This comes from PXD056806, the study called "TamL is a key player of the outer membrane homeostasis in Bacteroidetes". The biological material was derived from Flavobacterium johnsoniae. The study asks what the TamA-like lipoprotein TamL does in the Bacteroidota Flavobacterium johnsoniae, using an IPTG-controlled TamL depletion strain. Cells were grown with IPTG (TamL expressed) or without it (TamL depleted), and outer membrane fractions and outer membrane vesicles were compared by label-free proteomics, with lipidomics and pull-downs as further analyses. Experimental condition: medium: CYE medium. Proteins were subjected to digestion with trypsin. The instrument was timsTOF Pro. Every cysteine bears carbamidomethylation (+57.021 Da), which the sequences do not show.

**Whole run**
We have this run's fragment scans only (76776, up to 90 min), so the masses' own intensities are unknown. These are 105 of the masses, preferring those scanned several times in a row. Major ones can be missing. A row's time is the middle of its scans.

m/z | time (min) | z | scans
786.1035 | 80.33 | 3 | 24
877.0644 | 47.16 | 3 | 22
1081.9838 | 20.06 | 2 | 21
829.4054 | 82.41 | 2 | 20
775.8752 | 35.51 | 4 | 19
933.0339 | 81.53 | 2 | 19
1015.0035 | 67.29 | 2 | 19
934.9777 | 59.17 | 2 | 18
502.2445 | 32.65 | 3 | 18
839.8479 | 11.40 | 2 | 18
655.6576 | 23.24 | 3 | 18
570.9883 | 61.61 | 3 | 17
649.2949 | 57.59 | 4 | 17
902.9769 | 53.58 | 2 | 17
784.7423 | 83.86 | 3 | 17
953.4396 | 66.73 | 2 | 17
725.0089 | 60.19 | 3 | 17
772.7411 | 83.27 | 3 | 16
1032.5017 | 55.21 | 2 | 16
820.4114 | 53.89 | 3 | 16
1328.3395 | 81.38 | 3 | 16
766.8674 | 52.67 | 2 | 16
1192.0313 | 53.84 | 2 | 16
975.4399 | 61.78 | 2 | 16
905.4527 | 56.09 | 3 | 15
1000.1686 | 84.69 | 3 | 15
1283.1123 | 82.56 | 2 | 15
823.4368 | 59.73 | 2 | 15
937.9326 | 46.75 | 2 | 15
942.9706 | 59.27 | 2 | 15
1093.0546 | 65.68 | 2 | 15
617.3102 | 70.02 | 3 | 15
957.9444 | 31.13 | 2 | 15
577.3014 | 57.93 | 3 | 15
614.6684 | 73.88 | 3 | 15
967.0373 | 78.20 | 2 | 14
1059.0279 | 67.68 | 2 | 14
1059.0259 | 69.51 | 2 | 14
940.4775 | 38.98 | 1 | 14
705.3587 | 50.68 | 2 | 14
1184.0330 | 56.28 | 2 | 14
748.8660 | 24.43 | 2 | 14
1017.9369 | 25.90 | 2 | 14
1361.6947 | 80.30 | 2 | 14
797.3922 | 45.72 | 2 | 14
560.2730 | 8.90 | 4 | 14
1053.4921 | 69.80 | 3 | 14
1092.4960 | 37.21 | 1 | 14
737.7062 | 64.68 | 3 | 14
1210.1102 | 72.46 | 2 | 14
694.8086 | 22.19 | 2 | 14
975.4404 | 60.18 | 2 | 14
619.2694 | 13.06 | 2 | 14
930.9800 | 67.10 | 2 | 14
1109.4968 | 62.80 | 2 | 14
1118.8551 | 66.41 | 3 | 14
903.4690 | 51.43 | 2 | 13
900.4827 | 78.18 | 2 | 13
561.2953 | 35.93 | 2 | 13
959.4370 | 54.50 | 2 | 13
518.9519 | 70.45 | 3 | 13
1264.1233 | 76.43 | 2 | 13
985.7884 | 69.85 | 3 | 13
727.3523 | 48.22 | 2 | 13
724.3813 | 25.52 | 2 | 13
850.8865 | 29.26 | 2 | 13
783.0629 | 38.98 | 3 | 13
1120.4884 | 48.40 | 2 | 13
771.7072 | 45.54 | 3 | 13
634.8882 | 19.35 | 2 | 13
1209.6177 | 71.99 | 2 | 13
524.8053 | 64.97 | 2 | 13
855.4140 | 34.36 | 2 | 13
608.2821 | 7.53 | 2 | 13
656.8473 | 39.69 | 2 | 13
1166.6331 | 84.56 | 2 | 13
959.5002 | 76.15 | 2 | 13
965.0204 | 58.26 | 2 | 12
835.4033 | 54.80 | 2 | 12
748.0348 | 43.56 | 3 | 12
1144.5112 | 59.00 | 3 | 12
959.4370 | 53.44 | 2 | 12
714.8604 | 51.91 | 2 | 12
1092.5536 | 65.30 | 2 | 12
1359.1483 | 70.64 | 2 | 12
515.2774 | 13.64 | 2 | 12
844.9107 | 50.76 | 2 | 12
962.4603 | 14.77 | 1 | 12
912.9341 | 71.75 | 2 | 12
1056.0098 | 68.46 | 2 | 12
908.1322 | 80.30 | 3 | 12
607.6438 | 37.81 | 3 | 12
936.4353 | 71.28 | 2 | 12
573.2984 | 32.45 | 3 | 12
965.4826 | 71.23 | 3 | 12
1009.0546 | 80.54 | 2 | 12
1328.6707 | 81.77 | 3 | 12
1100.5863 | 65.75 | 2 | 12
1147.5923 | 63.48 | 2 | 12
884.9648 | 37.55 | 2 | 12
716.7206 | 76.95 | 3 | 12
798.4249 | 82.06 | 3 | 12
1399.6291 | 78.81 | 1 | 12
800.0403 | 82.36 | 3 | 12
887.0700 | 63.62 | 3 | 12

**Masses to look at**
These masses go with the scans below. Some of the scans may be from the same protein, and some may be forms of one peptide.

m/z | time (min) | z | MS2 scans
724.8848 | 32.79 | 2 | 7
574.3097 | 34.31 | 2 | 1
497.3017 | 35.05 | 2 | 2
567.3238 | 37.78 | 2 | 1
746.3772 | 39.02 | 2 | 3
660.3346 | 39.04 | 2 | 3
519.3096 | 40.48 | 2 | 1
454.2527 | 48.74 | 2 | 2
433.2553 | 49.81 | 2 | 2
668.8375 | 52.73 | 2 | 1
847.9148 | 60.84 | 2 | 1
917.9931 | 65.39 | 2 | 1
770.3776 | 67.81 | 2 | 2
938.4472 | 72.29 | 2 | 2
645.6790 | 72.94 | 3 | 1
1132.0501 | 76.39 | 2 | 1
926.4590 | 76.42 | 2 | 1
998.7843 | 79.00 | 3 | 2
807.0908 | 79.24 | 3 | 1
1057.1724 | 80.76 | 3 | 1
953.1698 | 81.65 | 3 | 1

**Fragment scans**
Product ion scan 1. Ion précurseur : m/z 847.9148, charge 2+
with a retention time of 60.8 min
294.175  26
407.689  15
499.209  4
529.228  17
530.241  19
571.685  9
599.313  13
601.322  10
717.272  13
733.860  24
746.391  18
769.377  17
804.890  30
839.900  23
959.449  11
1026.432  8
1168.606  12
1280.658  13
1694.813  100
Candidate sequences:
1. SAANANEYKFTGFFK	0.90
Protein: Hypothetical lipoprotein (Fjoh_1407, A5FK33)
Peaks accounted for:
294.175 y2
529.228 b6
599.313 y5
746.391 y6
1694.813 p

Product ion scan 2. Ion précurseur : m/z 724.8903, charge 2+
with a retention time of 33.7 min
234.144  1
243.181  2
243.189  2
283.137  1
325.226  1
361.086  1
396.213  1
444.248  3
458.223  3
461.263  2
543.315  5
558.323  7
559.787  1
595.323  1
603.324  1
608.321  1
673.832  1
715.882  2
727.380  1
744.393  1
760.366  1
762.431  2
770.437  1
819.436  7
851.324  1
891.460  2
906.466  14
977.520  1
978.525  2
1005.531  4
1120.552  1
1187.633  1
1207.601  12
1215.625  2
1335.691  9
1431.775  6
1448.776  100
Candidate sequences:
1. IKSDVSGGFPQVSK	0.99
Protein: Hypothetical lipoprotein (Fjoh_1407, A5FK33)
Peaks accounted for:
234.144 y2
444.248 b4
461.263 y4
543.315 b5
558.323 y5
608.321 b12^2+
715.882 p-18^2+
744.393 b8
819.436 y8
891.460 b9
906.466 y9
1005.531 y10
1120.552 y11
1187.633 a12
1207.601 y12
1215.625 b12
1335.691 y13
1448.776 p

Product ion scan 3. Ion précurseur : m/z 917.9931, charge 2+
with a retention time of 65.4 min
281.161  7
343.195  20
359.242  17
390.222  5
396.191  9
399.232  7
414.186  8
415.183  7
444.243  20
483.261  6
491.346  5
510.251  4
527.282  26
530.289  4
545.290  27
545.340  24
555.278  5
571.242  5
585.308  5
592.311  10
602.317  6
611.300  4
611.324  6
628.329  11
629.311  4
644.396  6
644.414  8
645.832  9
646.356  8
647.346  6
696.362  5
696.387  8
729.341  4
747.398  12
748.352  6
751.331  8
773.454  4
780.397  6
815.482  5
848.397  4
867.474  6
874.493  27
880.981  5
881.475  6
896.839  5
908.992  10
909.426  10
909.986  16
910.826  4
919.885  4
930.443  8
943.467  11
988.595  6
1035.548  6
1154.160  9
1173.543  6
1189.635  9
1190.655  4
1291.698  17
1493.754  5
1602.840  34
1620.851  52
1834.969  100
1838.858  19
Candidate sequences:
1. TLQTTTN[+0.9840]SITEVSVLAR	0.95
Protein: Hypothetical lipoprotein (Fjoh_1407, A5FK33)
Peaks accounted for:
343.195 b3
359.242 y3
444.243 b4
527.282 b5-18
545.290 b5
545.340 y5
628.329 b6-18
629.311 b6-17
644.414 y6
696.362 y13^2+
773.454 y7
848.397 b8
867.474 y16^2+
874.493 y8
908.992 p-18^2+
943.467 b9-18
1173.543 b11-18
1189.635 y11
1602.840 y15-18
1620.851 y15
1834.969 p

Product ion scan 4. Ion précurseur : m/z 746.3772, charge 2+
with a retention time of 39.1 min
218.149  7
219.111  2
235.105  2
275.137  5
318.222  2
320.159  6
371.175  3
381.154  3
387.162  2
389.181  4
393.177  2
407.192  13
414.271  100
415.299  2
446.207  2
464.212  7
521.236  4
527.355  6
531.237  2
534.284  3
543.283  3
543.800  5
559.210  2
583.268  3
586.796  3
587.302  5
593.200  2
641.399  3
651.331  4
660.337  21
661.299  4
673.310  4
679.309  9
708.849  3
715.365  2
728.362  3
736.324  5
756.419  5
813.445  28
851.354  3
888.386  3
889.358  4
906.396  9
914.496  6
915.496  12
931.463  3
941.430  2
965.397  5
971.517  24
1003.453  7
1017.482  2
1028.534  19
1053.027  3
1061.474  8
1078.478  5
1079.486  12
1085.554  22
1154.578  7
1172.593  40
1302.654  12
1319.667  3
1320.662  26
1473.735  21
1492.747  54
Candidate sequences:
1. TAFSGGGTGDNIPVAK	0.99
Protein: Hypothetical lipoprotein (Fjoh_1407, A5FK33)
Peaks accounted for:
218.149 y2
219.111 int AF
320.159 b3
389.181 b4-18
407.192 b4
414.271 y4
446.207 b5-18
464.212 b5
521.236 b6
527.355 y5
534.284 y12-18^2+
543.283 y12^2+
586.796 y13^2+
587.302 y13^2+ M+1
641.399 y6
651.331 y14-18^2+
660.337 y14^2+
661.299 b8-18
679.309 b8
736.324 b9
756.419 y7
813.445 y8
851.354 b10
914.496 y9
965.397 b11
971.517 y10
1028.534 y11
1078.478 b12
1085.554 y12
1154.578 y13-18
1172.593 y13
1319.667 y14

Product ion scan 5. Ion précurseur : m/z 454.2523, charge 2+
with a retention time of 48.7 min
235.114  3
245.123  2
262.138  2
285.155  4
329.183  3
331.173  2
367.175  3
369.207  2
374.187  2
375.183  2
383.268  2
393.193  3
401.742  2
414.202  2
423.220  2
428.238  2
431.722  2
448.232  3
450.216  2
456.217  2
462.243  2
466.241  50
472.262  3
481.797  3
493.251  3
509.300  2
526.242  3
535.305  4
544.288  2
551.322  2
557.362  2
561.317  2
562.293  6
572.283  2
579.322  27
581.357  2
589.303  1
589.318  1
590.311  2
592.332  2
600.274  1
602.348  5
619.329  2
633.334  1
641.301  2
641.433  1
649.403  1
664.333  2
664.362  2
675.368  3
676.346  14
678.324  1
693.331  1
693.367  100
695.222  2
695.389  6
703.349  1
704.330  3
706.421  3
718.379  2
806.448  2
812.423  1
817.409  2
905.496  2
Candidate sequences:
1. TLNIGFSR	0.99
Protein: MoxR-like ATPase (SAMN05444388_10633, A0A1M7C4N3)
Peaks accounted for:
245.123 y2-17
285.155 int NIG
329.183 b3
448.232 y4-18
466.241 y4
561.317 y5-18
562.293 y5-17
579.322 y5
675.368 y6-18
676.346 y6-17
693.367 y6
806.448 y7

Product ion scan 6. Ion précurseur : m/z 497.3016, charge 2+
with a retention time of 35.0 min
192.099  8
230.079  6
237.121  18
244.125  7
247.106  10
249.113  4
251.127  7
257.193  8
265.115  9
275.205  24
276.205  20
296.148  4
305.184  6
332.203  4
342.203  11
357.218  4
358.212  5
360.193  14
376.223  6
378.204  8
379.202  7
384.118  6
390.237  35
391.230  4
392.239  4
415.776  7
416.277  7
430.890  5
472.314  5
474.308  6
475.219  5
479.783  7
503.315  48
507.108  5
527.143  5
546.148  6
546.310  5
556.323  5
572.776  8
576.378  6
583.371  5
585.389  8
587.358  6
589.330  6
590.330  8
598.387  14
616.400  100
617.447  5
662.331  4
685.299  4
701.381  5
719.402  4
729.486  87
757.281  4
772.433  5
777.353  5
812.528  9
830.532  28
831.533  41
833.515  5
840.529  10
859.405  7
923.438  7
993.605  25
Candidate sequences:
1. YTLLIDKK	0.99
Protein: Hypothetical lipoprotein (Fjoh_1407, A5FK33)
Peaks accounted for:
237.121 a2
247.106 b2-18
265.115 b2
275.205 y2
342.203 int LID
360.193 b3-18
378.204 b3
390.237 y3
415.776 y7^2+
416.277 y7^2+ M+1
503.315 y4
598.387 y5-18
616.400 y5
701.381 b6-18
719.402 b6
729.486 y6
812.528 y7-18
830.532 y7

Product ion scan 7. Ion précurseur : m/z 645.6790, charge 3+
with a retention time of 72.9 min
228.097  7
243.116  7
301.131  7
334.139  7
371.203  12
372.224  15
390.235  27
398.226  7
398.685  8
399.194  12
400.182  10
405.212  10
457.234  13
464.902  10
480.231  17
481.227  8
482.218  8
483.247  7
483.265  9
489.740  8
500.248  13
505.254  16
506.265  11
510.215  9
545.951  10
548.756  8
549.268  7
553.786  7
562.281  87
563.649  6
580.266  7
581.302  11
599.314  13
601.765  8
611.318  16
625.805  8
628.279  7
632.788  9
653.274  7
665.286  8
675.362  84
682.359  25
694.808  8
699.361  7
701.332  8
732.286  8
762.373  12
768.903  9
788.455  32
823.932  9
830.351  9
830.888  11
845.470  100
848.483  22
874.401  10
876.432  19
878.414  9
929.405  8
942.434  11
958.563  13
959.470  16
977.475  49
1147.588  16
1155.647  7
Candidate sequences:
1. AAGAGATVYNTIGIIGDATAK	0.99
Protein: Hypothetical lipoprotein (Fjoh_1407, A5FK33)
Peaks accounted for:
371.203 a6
372.224 y4-18
390.235 y4
399.194 b6
500.248 b7
505.254 y5
562.281 y6
581.302 b8-18
599.314 b8
675.362 y7
762.373 b9
768.903 y15^2+
788.455 y8
823.932 y17-18^2+
845.470 y9
876.432 b10
958.563 y10
959.470 b11-18
977.475 b11
1147.588 b13
1155.647 y12-18

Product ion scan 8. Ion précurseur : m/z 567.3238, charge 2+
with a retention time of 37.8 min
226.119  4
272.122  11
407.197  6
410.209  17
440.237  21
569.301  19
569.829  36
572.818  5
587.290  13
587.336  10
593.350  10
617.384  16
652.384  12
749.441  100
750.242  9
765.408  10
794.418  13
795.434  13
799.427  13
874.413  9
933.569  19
Candidate sequences:
1. EAAIPVLQHR	0.99
Protein: MoxR-like ATPase (SAMN05444388_10633, A0A1M7C4N3)
Peaks accounted for:
272.122 b3
440.237 y3
652.384 y5
749.441 y6
933.569 y8

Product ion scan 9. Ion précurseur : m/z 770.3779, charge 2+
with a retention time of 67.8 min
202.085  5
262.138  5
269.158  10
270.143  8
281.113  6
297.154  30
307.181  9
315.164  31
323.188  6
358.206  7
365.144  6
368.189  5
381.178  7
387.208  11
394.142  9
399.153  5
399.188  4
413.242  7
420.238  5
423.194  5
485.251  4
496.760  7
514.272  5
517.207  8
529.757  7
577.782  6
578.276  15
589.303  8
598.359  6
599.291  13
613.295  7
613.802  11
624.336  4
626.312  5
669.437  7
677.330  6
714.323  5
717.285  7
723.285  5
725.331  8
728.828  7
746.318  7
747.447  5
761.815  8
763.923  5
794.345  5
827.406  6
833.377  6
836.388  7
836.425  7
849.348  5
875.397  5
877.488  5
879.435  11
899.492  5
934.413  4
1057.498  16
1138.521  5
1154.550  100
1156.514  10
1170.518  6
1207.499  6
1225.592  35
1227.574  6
Candidate sequences:
1. NSIAPTEIDNYFR	0.99
Protein: beta-N-acetylhexosaminidase (Fjoh_4819, A5FAE4)
Peaks accounted for:
202.085 b2
270.143 int APT
297.154 b3-18
315.164 b3
368.189 b4-18
399.188 int APTE
485.251 y3
577.782 y9^2+
599.291 y4
613.295 y10^2+
714.323 y5
827.406 y6
1057.498 y8
1154.550 y9
1225.592 y10

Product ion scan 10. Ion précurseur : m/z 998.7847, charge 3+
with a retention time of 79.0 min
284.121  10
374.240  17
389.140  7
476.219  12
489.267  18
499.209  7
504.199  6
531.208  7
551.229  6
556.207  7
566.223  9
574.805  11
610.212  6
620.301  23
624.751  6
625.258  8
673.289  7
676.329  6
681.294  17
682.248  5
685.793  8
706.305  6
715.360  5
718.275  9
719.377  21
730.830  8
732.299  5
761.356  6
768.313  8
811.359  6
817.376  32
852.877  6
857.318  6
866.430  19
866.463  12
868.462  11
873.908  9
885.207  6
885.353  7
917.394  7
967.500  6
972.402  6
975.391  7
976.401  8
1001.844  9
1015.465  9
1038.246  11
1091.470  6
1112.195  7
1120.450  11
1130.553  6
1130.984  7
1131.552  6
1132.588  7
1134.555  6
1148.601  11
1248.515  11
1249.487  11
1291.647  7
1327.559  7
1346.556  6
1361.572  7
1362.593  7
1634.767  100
Candidate sequences:
1. ATEGDQDPASFEIPADGYYTFVMDVQK	0.90
Protein: Hypothetical lipoprotein (Fjoh_1407, A5FK33)
Peaks accounted for:
284.121 b3-18
374.240 y3
489.267 y4
620.301 y5
719.377 y6
817.376 y14^2+
866.430 y7
873.908 y15^2+
885.353 b9
967.500 y8
972.402 b10
1130.553 y9
1131.552 y9 M+1
1248.515 b12
1361.572 b13

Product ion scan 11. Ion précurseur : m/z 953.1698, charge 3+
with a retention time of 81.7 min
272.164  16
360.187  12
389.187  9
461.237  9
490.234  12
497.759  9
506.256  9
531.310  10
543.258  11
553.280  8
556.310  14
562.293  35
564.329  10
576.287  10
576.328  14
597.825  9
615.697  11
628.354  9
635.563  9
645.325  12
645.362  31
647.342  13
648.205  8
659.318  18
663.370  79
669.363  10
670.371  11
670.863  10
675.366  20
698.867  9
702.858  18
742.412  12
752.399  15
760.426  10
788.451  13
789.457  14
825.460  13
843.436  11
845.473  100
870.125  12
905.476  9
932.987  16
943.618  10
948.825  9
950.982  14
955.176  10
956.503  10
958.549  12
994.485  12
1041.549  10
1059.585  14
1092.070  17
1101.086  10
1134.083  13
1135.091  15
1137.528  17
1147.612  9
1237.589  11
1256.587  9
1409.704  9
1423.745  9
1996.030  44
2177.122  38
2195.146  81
Relative to scan 7, the neutral mass is about 922.47 Da heavier. The peaks in common include scan 7's y6, y7, y8, y9 and y10.
Candidate sequences:
1. LTYTLAPYAAGAGATVYNTIGIIGDATAK	0.90
Protein: Hypothetical lipoprotein (Fjoh_1407, A5FK33)
Peaks accounted for:
360.187 b3-18
461.237 b4-18
562.293 y6
645.362 b6-18
663.370 b6
675.366 y7
742.412 b7-18
760.426 b7
788.451 y8
845.473 y9
905.476 b8-18
958.549 y10
1996.030 b20-17
2177.122 y23-18
2195.146 y23

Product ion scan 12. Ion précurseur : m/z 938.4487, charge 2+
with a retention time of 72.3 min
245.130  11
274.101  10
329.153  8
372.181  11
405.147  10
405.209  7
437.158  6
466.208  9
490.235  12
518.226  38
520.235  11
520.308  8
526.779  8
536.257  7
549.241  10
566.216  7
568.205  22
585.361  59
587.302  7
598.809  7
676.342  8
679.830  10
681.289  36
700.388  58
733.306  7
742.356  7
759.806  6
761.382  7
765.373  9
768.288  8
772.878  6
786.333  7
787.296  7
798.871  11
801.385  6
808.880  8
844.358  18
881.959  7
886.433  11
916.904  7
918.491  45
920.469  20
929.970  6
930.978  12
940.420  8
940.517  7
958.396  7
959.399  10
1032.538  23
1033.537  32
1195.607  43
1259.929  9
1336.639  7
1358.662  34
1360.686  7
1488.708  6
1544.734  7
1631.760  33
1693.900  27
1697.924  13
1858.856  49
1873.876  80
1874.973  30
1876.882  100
Candidate sequences:
1. MISGEYYNAFDPELVK	0.99
Protein: Maltose O-acetyltransferase (SAMN05444388_102493, A0A1M5JEH1)
Peaks accounted for:
245.130 b2
490.235 a5
518.226 b5
585.361 y5
679.830 y11^2+
681.289 b6
700.388 y6
772.878 y13^2+
844.358 b7
918.491 y8
958.396 b8
1032.538 y9
1195.607 y10
1358.662 y11
1544.734 y13
1631.760 y14

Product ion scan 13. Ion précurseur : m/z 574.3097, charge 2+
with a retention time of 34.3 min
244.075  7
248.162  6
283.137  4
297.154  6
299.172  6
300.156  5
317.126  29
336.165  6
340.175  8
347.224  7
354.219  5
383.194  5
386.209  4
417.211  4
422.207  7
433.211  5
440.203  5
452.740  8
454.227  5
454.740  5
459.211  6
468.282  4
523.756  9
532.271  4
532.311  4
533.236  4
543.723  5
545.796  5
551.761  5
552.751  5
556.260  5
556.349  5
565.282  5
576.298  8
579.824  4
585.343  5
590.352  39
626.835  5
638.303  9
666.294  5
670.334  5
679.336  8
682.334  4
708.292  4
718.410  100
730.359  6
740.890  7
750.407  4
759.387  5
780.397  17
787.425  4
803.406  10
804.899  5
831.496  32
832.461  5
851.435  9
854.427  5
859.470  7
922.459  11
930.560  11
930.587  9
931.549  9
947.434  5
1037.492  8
Candidate sequences:
1. GCVIGAGSVVTK	0.99
Protein: Maltose O-acetyltransferase (SAMN05444388_102493, A0A1M5JEH1)
Peaks accounted for:
248.162 y2
299.172 int IGAG
317.126 b3
347.224 y3
545.796 y11^2+
590.352 y6
718.410 y8
831.496 y9
930.560 y10

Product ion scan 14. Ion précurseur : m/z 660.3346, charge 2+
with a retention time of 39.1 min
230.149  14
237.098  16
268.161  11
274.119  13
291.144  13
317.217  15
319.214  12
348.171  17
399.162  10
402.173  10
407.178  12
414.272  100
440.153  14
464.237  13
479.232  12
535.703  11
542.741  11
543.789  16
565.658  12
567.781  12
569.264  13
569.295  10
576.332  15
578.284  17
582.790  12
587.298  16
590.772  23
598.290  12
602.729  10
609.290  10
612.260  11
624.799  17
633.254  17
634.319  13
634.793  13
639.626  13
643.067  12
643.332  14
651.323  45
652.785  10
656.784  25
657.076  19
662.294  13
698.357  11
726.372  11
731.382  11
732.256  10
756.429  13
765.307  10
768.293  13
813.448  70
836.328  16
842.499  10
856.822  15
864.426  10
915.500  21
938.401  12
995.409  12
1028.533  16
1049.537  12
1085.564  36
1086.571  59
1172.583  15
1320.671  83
Compared with scan 4, the neutral mass is about 172.09 Da lighter. Recurring here: that scan's y4, y7, y8, y11, y12 and y13.
Candidate sequences:
1. FSGGGTGDNIPVAK	0.99
Protein: Hypothetical lipoprotein (Fjoh_1407, A5FK33)
Peaks accounted for:
274.119 b3-18
317.217 y3
414.272 y4
578.284 y13-17^2+
651.323 p-18^2+
756.429 y7
813.448 y8
1028.533 y11
1085.564 y12
1172.583 y13

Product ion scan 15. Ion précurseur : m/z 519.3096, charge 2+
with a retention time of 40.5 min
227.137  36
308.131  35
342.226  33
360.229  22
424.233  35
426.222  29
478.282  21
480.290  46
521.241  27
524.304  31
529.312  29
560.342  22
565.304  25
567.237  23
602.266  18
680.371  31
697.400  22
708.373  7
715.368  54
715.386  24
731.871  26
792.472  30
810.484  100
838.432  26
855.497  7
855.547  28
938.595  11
Candidate sequences:
1. NLLHSLNVK	0.99
Protein: Maltose O-acetyltransferase (SAMN05444388_102493, A0A1M5JEH1)
Peaks accounted for:
360.229 y3
478.282 b4
560.342 y5
565.304 b5
680.371 y6-17
697.400 y6
792.472 y7-18
810.484 y7

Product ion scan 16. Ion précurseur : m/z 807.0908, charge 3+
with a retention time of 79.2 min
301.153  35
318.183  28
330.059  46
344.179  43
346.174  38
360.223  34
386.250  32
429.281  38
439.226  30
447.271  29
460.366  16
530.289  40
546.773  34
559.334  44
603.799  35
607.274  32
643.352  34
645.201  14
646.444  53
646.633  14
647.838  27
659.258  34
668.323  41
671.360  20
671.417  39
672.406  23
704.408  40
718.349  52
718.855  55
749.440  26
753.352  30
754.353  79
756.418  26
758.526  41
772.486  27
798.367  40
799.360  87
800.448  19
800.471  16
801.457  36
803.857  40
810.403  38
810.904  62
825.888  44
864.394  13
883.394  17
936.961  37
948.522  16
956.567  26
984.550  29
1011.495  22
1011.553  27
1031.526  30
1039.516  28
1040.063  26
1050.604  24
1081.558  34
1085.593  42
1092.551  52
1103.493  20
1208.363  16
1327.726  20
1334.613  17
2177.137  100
Candidate sequences:
1. LETPFLVIATQNPIEQEGTYR	0.90
Protein: MoxR-like ATPase (SAMN05444388_10633, A0A1M7C4N3)
Peaks accounted for:
301.153 int ATQ
344.179 b3
346.174 int TPF
439.226 y3
546.773 y9^2+
603.799 y10^2+
607.274 y5-18
718.349 y12^2+
718.855 y12^2+ M+1
753.352 y6
800.448 b7
810.403 y14^2+
810.904 y14^2+ M+1
864.394 y7-18
1092.551 y9
1327.726 b12
1334.613 y11
2177.137 y19

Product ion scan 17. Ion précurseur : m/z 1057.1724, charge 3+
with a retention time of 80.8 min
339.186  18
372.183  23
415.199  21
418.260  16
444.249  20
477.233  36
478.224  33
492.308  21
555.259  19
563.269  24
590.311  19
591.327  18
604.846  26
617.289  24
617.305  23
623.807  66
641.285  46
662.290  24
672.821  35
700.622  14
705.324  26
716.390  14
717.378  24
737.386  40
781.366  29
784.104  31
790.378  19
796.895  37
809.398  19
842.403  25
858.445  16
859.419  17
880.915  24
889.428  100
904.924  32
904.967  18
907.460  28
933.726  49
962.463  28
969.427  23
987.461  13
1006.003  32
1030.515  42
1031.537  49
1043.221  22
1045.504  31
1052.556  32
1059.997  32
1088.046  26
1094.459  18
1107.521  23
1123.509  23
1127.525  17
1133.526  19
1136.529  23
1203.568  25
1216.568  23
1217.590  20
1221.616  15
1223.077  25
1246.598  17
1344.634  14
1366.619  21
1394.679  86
Candidate sequences:
1. QNLNFVSNSELFPTSFQQYSTFLSENK	0.90
Protein: Hypothetical lipoprotein, peptidase family M48, Ste24p (Fjoh_2747, A5FGA1)
Peaks accounted for:
372.183 y3-18
477.233 y4
590.311 y5
617.305 b5
672.821 y11^2+
737.386 y6
781.366 y13-17^2+
907.460 y8-18
962.463 y16^2+
987.461 b9-17
1133.526 b10
1216.568 y10
1246.598 b11
1344.634 y11

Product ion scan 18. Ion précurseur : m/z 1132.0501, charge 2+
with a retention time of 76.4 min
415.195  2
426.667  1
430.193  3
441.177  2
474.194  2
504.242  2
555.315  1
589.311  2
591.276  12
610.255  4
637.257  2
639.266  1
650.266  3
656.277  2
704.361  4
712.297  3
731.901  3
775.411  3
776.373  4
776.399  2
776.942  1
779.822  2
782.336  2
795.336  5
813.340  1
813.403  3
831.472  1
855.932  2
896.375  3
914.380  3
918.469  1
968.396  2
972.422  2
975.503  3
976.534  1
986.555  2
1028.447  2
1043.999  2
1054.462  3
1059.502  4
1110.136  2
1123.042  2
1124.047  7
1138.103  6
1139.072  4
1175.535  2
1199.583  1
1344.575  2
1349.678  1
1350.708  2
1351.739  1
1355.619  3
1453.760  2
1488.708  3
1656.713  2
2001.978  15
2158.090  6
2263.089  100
Candidate sequences:
1. NFYETGTTFINSIALSGGNEK	0.90
Protein: TonB-linked outer membrane protein, SusC/RagA family (SAMN05444388_109154, A0A1M5S7W4)
Peaks accounted for:
430.193 y4-17
504.242 y5
591.276 y6
637.257 b5-18
704.361 y7
712.297 b6
776.399 y15^2+
795.336 b7-18
813.340 b7
896.375 b8-18
914.380 b8
975.503 y10
1123.042 p-18^2+
1488.708 b13
2001.978 y19
2263.089 p

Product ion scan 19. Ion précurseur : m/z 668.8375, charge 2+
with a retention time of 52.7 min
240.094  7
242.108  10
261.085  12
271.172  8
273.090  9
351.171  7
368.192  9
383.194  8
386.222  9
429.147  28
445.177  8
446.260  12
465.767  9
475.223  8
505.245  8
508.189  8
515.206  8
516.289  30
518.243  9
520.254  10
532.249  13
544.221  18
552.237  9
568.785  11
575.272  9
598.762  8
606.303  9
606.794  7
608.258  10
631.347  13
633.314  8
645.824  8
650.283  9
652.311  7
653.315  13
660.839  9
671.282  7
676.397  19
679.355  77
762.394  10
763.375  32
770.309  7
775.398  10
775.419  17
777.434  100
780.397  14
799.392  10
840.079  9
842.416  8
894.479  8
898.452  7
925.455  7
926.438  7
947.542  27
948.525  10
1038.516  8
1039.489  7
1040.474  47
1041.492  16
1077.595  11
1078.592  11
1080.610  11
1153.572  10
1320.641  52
Candidate sequences:
1. EMEGITSSEIIK	0.90
Protein: MoxR-like ATPase (SAMN05444388_10633, A0A1M7C4N3)
Peaks accounted for:
261.085 b2
429.147 b4-18
465.767 y9-17^2+
676.397 y6
777.434 y7
947.542 y9

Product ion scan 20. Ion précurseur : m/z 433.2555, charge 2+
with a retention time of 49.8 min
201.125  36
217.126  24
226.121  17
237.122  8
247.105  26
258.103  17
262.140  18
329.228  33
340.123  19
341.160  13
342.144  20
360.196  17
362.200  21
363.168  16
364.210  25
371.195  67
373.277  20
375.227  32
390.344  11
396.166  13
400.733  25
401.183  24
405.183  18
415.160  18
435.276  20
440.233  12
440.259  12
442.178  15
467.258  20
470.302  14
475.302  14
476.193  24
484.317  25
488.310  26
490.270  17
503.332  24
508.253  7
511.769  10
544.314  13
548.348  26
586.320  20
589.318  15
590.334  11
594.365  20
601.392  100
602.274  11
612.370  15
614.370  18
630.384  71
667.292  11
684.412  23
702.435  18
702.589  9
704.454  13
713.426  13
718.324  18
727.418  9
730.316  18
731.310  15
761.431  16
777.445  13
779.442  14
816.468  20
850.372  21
Compared with scan 6, the neutral mass is about 128.09 Da lighter. Shifted by that mass: that scan's y3 to 262.140 (y2 here), y4 to 375.227 (y3 here), y5 to 488.310 (y4 here), y6 to 601.392 (y5 here), y7 to 702.435 (y6 here).
Candidate sequences:
1. YTLLIDK	0.95
Protein: Hypothetical lipoprotein (Fjoh_1407, A5FK33)
Peaks accounted for:
237.122 a2
247.105 b2-18
262.140 y2
360.196 b3-18
375.227 y3
470.302 y4-18
488.310 y4
601.392 y5
702.435 y6

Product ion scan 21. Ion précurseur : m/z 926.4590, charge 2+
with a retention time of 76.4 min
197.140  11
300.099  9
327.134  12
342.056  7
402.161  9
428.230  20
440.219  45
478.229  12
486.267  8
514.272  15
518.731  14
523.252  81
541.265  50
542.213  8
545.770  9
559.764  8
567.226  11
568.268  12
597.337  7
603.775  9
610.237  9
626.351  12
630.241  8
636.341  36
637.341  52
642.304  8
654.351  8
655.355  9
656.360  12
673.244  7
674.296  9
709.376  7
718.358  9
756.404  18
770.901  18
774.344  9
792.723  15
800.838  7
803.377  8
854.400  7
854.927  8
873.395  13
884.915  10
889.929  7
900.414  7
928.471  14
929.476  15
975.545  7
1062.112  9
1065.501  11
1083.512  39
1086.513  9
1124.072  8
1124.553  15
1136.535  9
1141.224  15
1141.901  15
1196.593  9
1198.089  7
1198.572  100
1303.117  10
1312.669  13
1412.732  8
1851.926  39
Candidate sequences:
1. YYLTIPIDVYHEQTP	0.90
Protein: Hypothetical lipoprotein (Fjoh_0008, A5FP15)
Peaks accounted for:
327.134 b2
440.219 b3
523.252 b4-18
541.265 b4
626.351 a5
636.341 b5-18
654.351 b5
774.344 y6
1083.512 y9-18
1198.572 y10
1851.926 p

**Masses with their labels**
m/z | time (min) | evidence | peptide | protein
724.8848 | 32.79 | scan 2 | IKSDVSGGFPQVSK | Hypothetical lipoprotein (A5FK33)
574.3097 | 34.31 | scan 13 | GCVIGAGSVVTK | Maltose O-acetyltransferase (A0A1M5JEH1)
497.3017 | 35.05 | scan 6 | YTLLIDKK | Hypothetical lipoprotein (A5FK33)
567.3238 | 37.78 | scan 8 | EAAIPVLQHR | MoxR-like ATPase (A0A1M7C4N3)
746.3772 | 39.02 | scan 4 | TAFSGGGTGDNIPVAK | Hypothetical lipoprotein (A5FK33)
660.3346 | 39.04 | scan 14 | FSGGGTGDNIPVAK | Hypothetical lipoprotein (A5FK33)
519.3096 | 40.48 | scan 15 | NLLHSLNVK | Maltose O-acetyltransferase (A0A1M5JEH1)
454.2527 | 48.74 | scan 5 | TLNIGFSR | MoxR-like ATPase (A0A1M7C4N3)
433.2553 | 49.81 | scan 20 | YTLLIDK | Hypothetical lipoprotein (A5FK33)
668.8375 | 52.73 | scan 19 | EMEGITSSEIIK | MoxR-like ATPase (A0A1M7C4N3)
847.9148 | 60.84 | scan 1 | SAANANEYKFTGFFK | Hypothetical lipoprotein (A5FK33)
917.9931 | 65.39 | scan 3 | TLQTTTN[+0.9840]SITEVSVLAR | Hypothetical lipoprotein (A5FK33)
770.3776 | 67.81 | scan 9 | NSIAPTEIDNYFR | beta-N-acetylhexosaminidase (A5FAE4)
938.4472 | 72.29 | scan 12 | MISGEYYNAFDPELVK | Maltose O-acetyltransferase (A0A1M5JEH1)
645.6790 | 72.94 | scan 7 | AAGAGATVYNTIGIIGDATAK | Hypothetical lipoprotein (A5FK33)
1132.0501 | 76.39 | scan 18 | NFYETGTTFINSIALSGGNEK | TonB-linked outer membrane protein, SusC/RagA family (A0A1M5S7W4)
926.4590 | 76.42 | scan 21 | YYLTIPIDVYHEQTP | Hypothetical lipoprotein (A5FP15)
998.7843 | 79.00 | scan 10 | ATEGDQDPASFEIPADGYYTFVMDVQK | Hypothetical lipoprotein (A5FK33)
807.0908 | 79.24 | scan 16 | LETPFLVIATQNPIEQEGTYR | MoxR-like ATPase (A0A1M7C4N3)
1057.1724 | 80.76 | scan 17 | QNLNFVSNSELFPTSFQQYSTFLSENK | Hypothetical lipoprotein, peptidase family M48, Ste24p (A5FGA1)
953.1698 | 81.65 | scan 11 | LTYTLAPYAAGAGATVYNTIGIIGDATAK | Hypothetical lipoprotein (A5FK33)

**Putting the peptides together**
- Scans 1, 2, 3, 4, 6, 7, 10, 11, 14 and 20: 10 peptides of Hypothetical lipoprotein (Fjoh_1407, A5FK33). These scans cover residues 76-83, 92-108, 131-144, 188-202, 230-285 and 331-346 of its 366 residues.
- Scans 5, 8, 16 and 19: 4 peptides of MoxR-like ATPase (SAMN05444388_10633, A0A1M7C4N3). These scans cover residues 82-89, 160-180, 299-308 and 316-327 of its 337 residues.
- Scans 12, 13 and 15: 3 peptides of Maltose O-acetyltransferase (SAMN05444388_102493, A0A1M5JEH1). These scans cover residues 8-23, 30-38 and 153-164 of its 191 residues.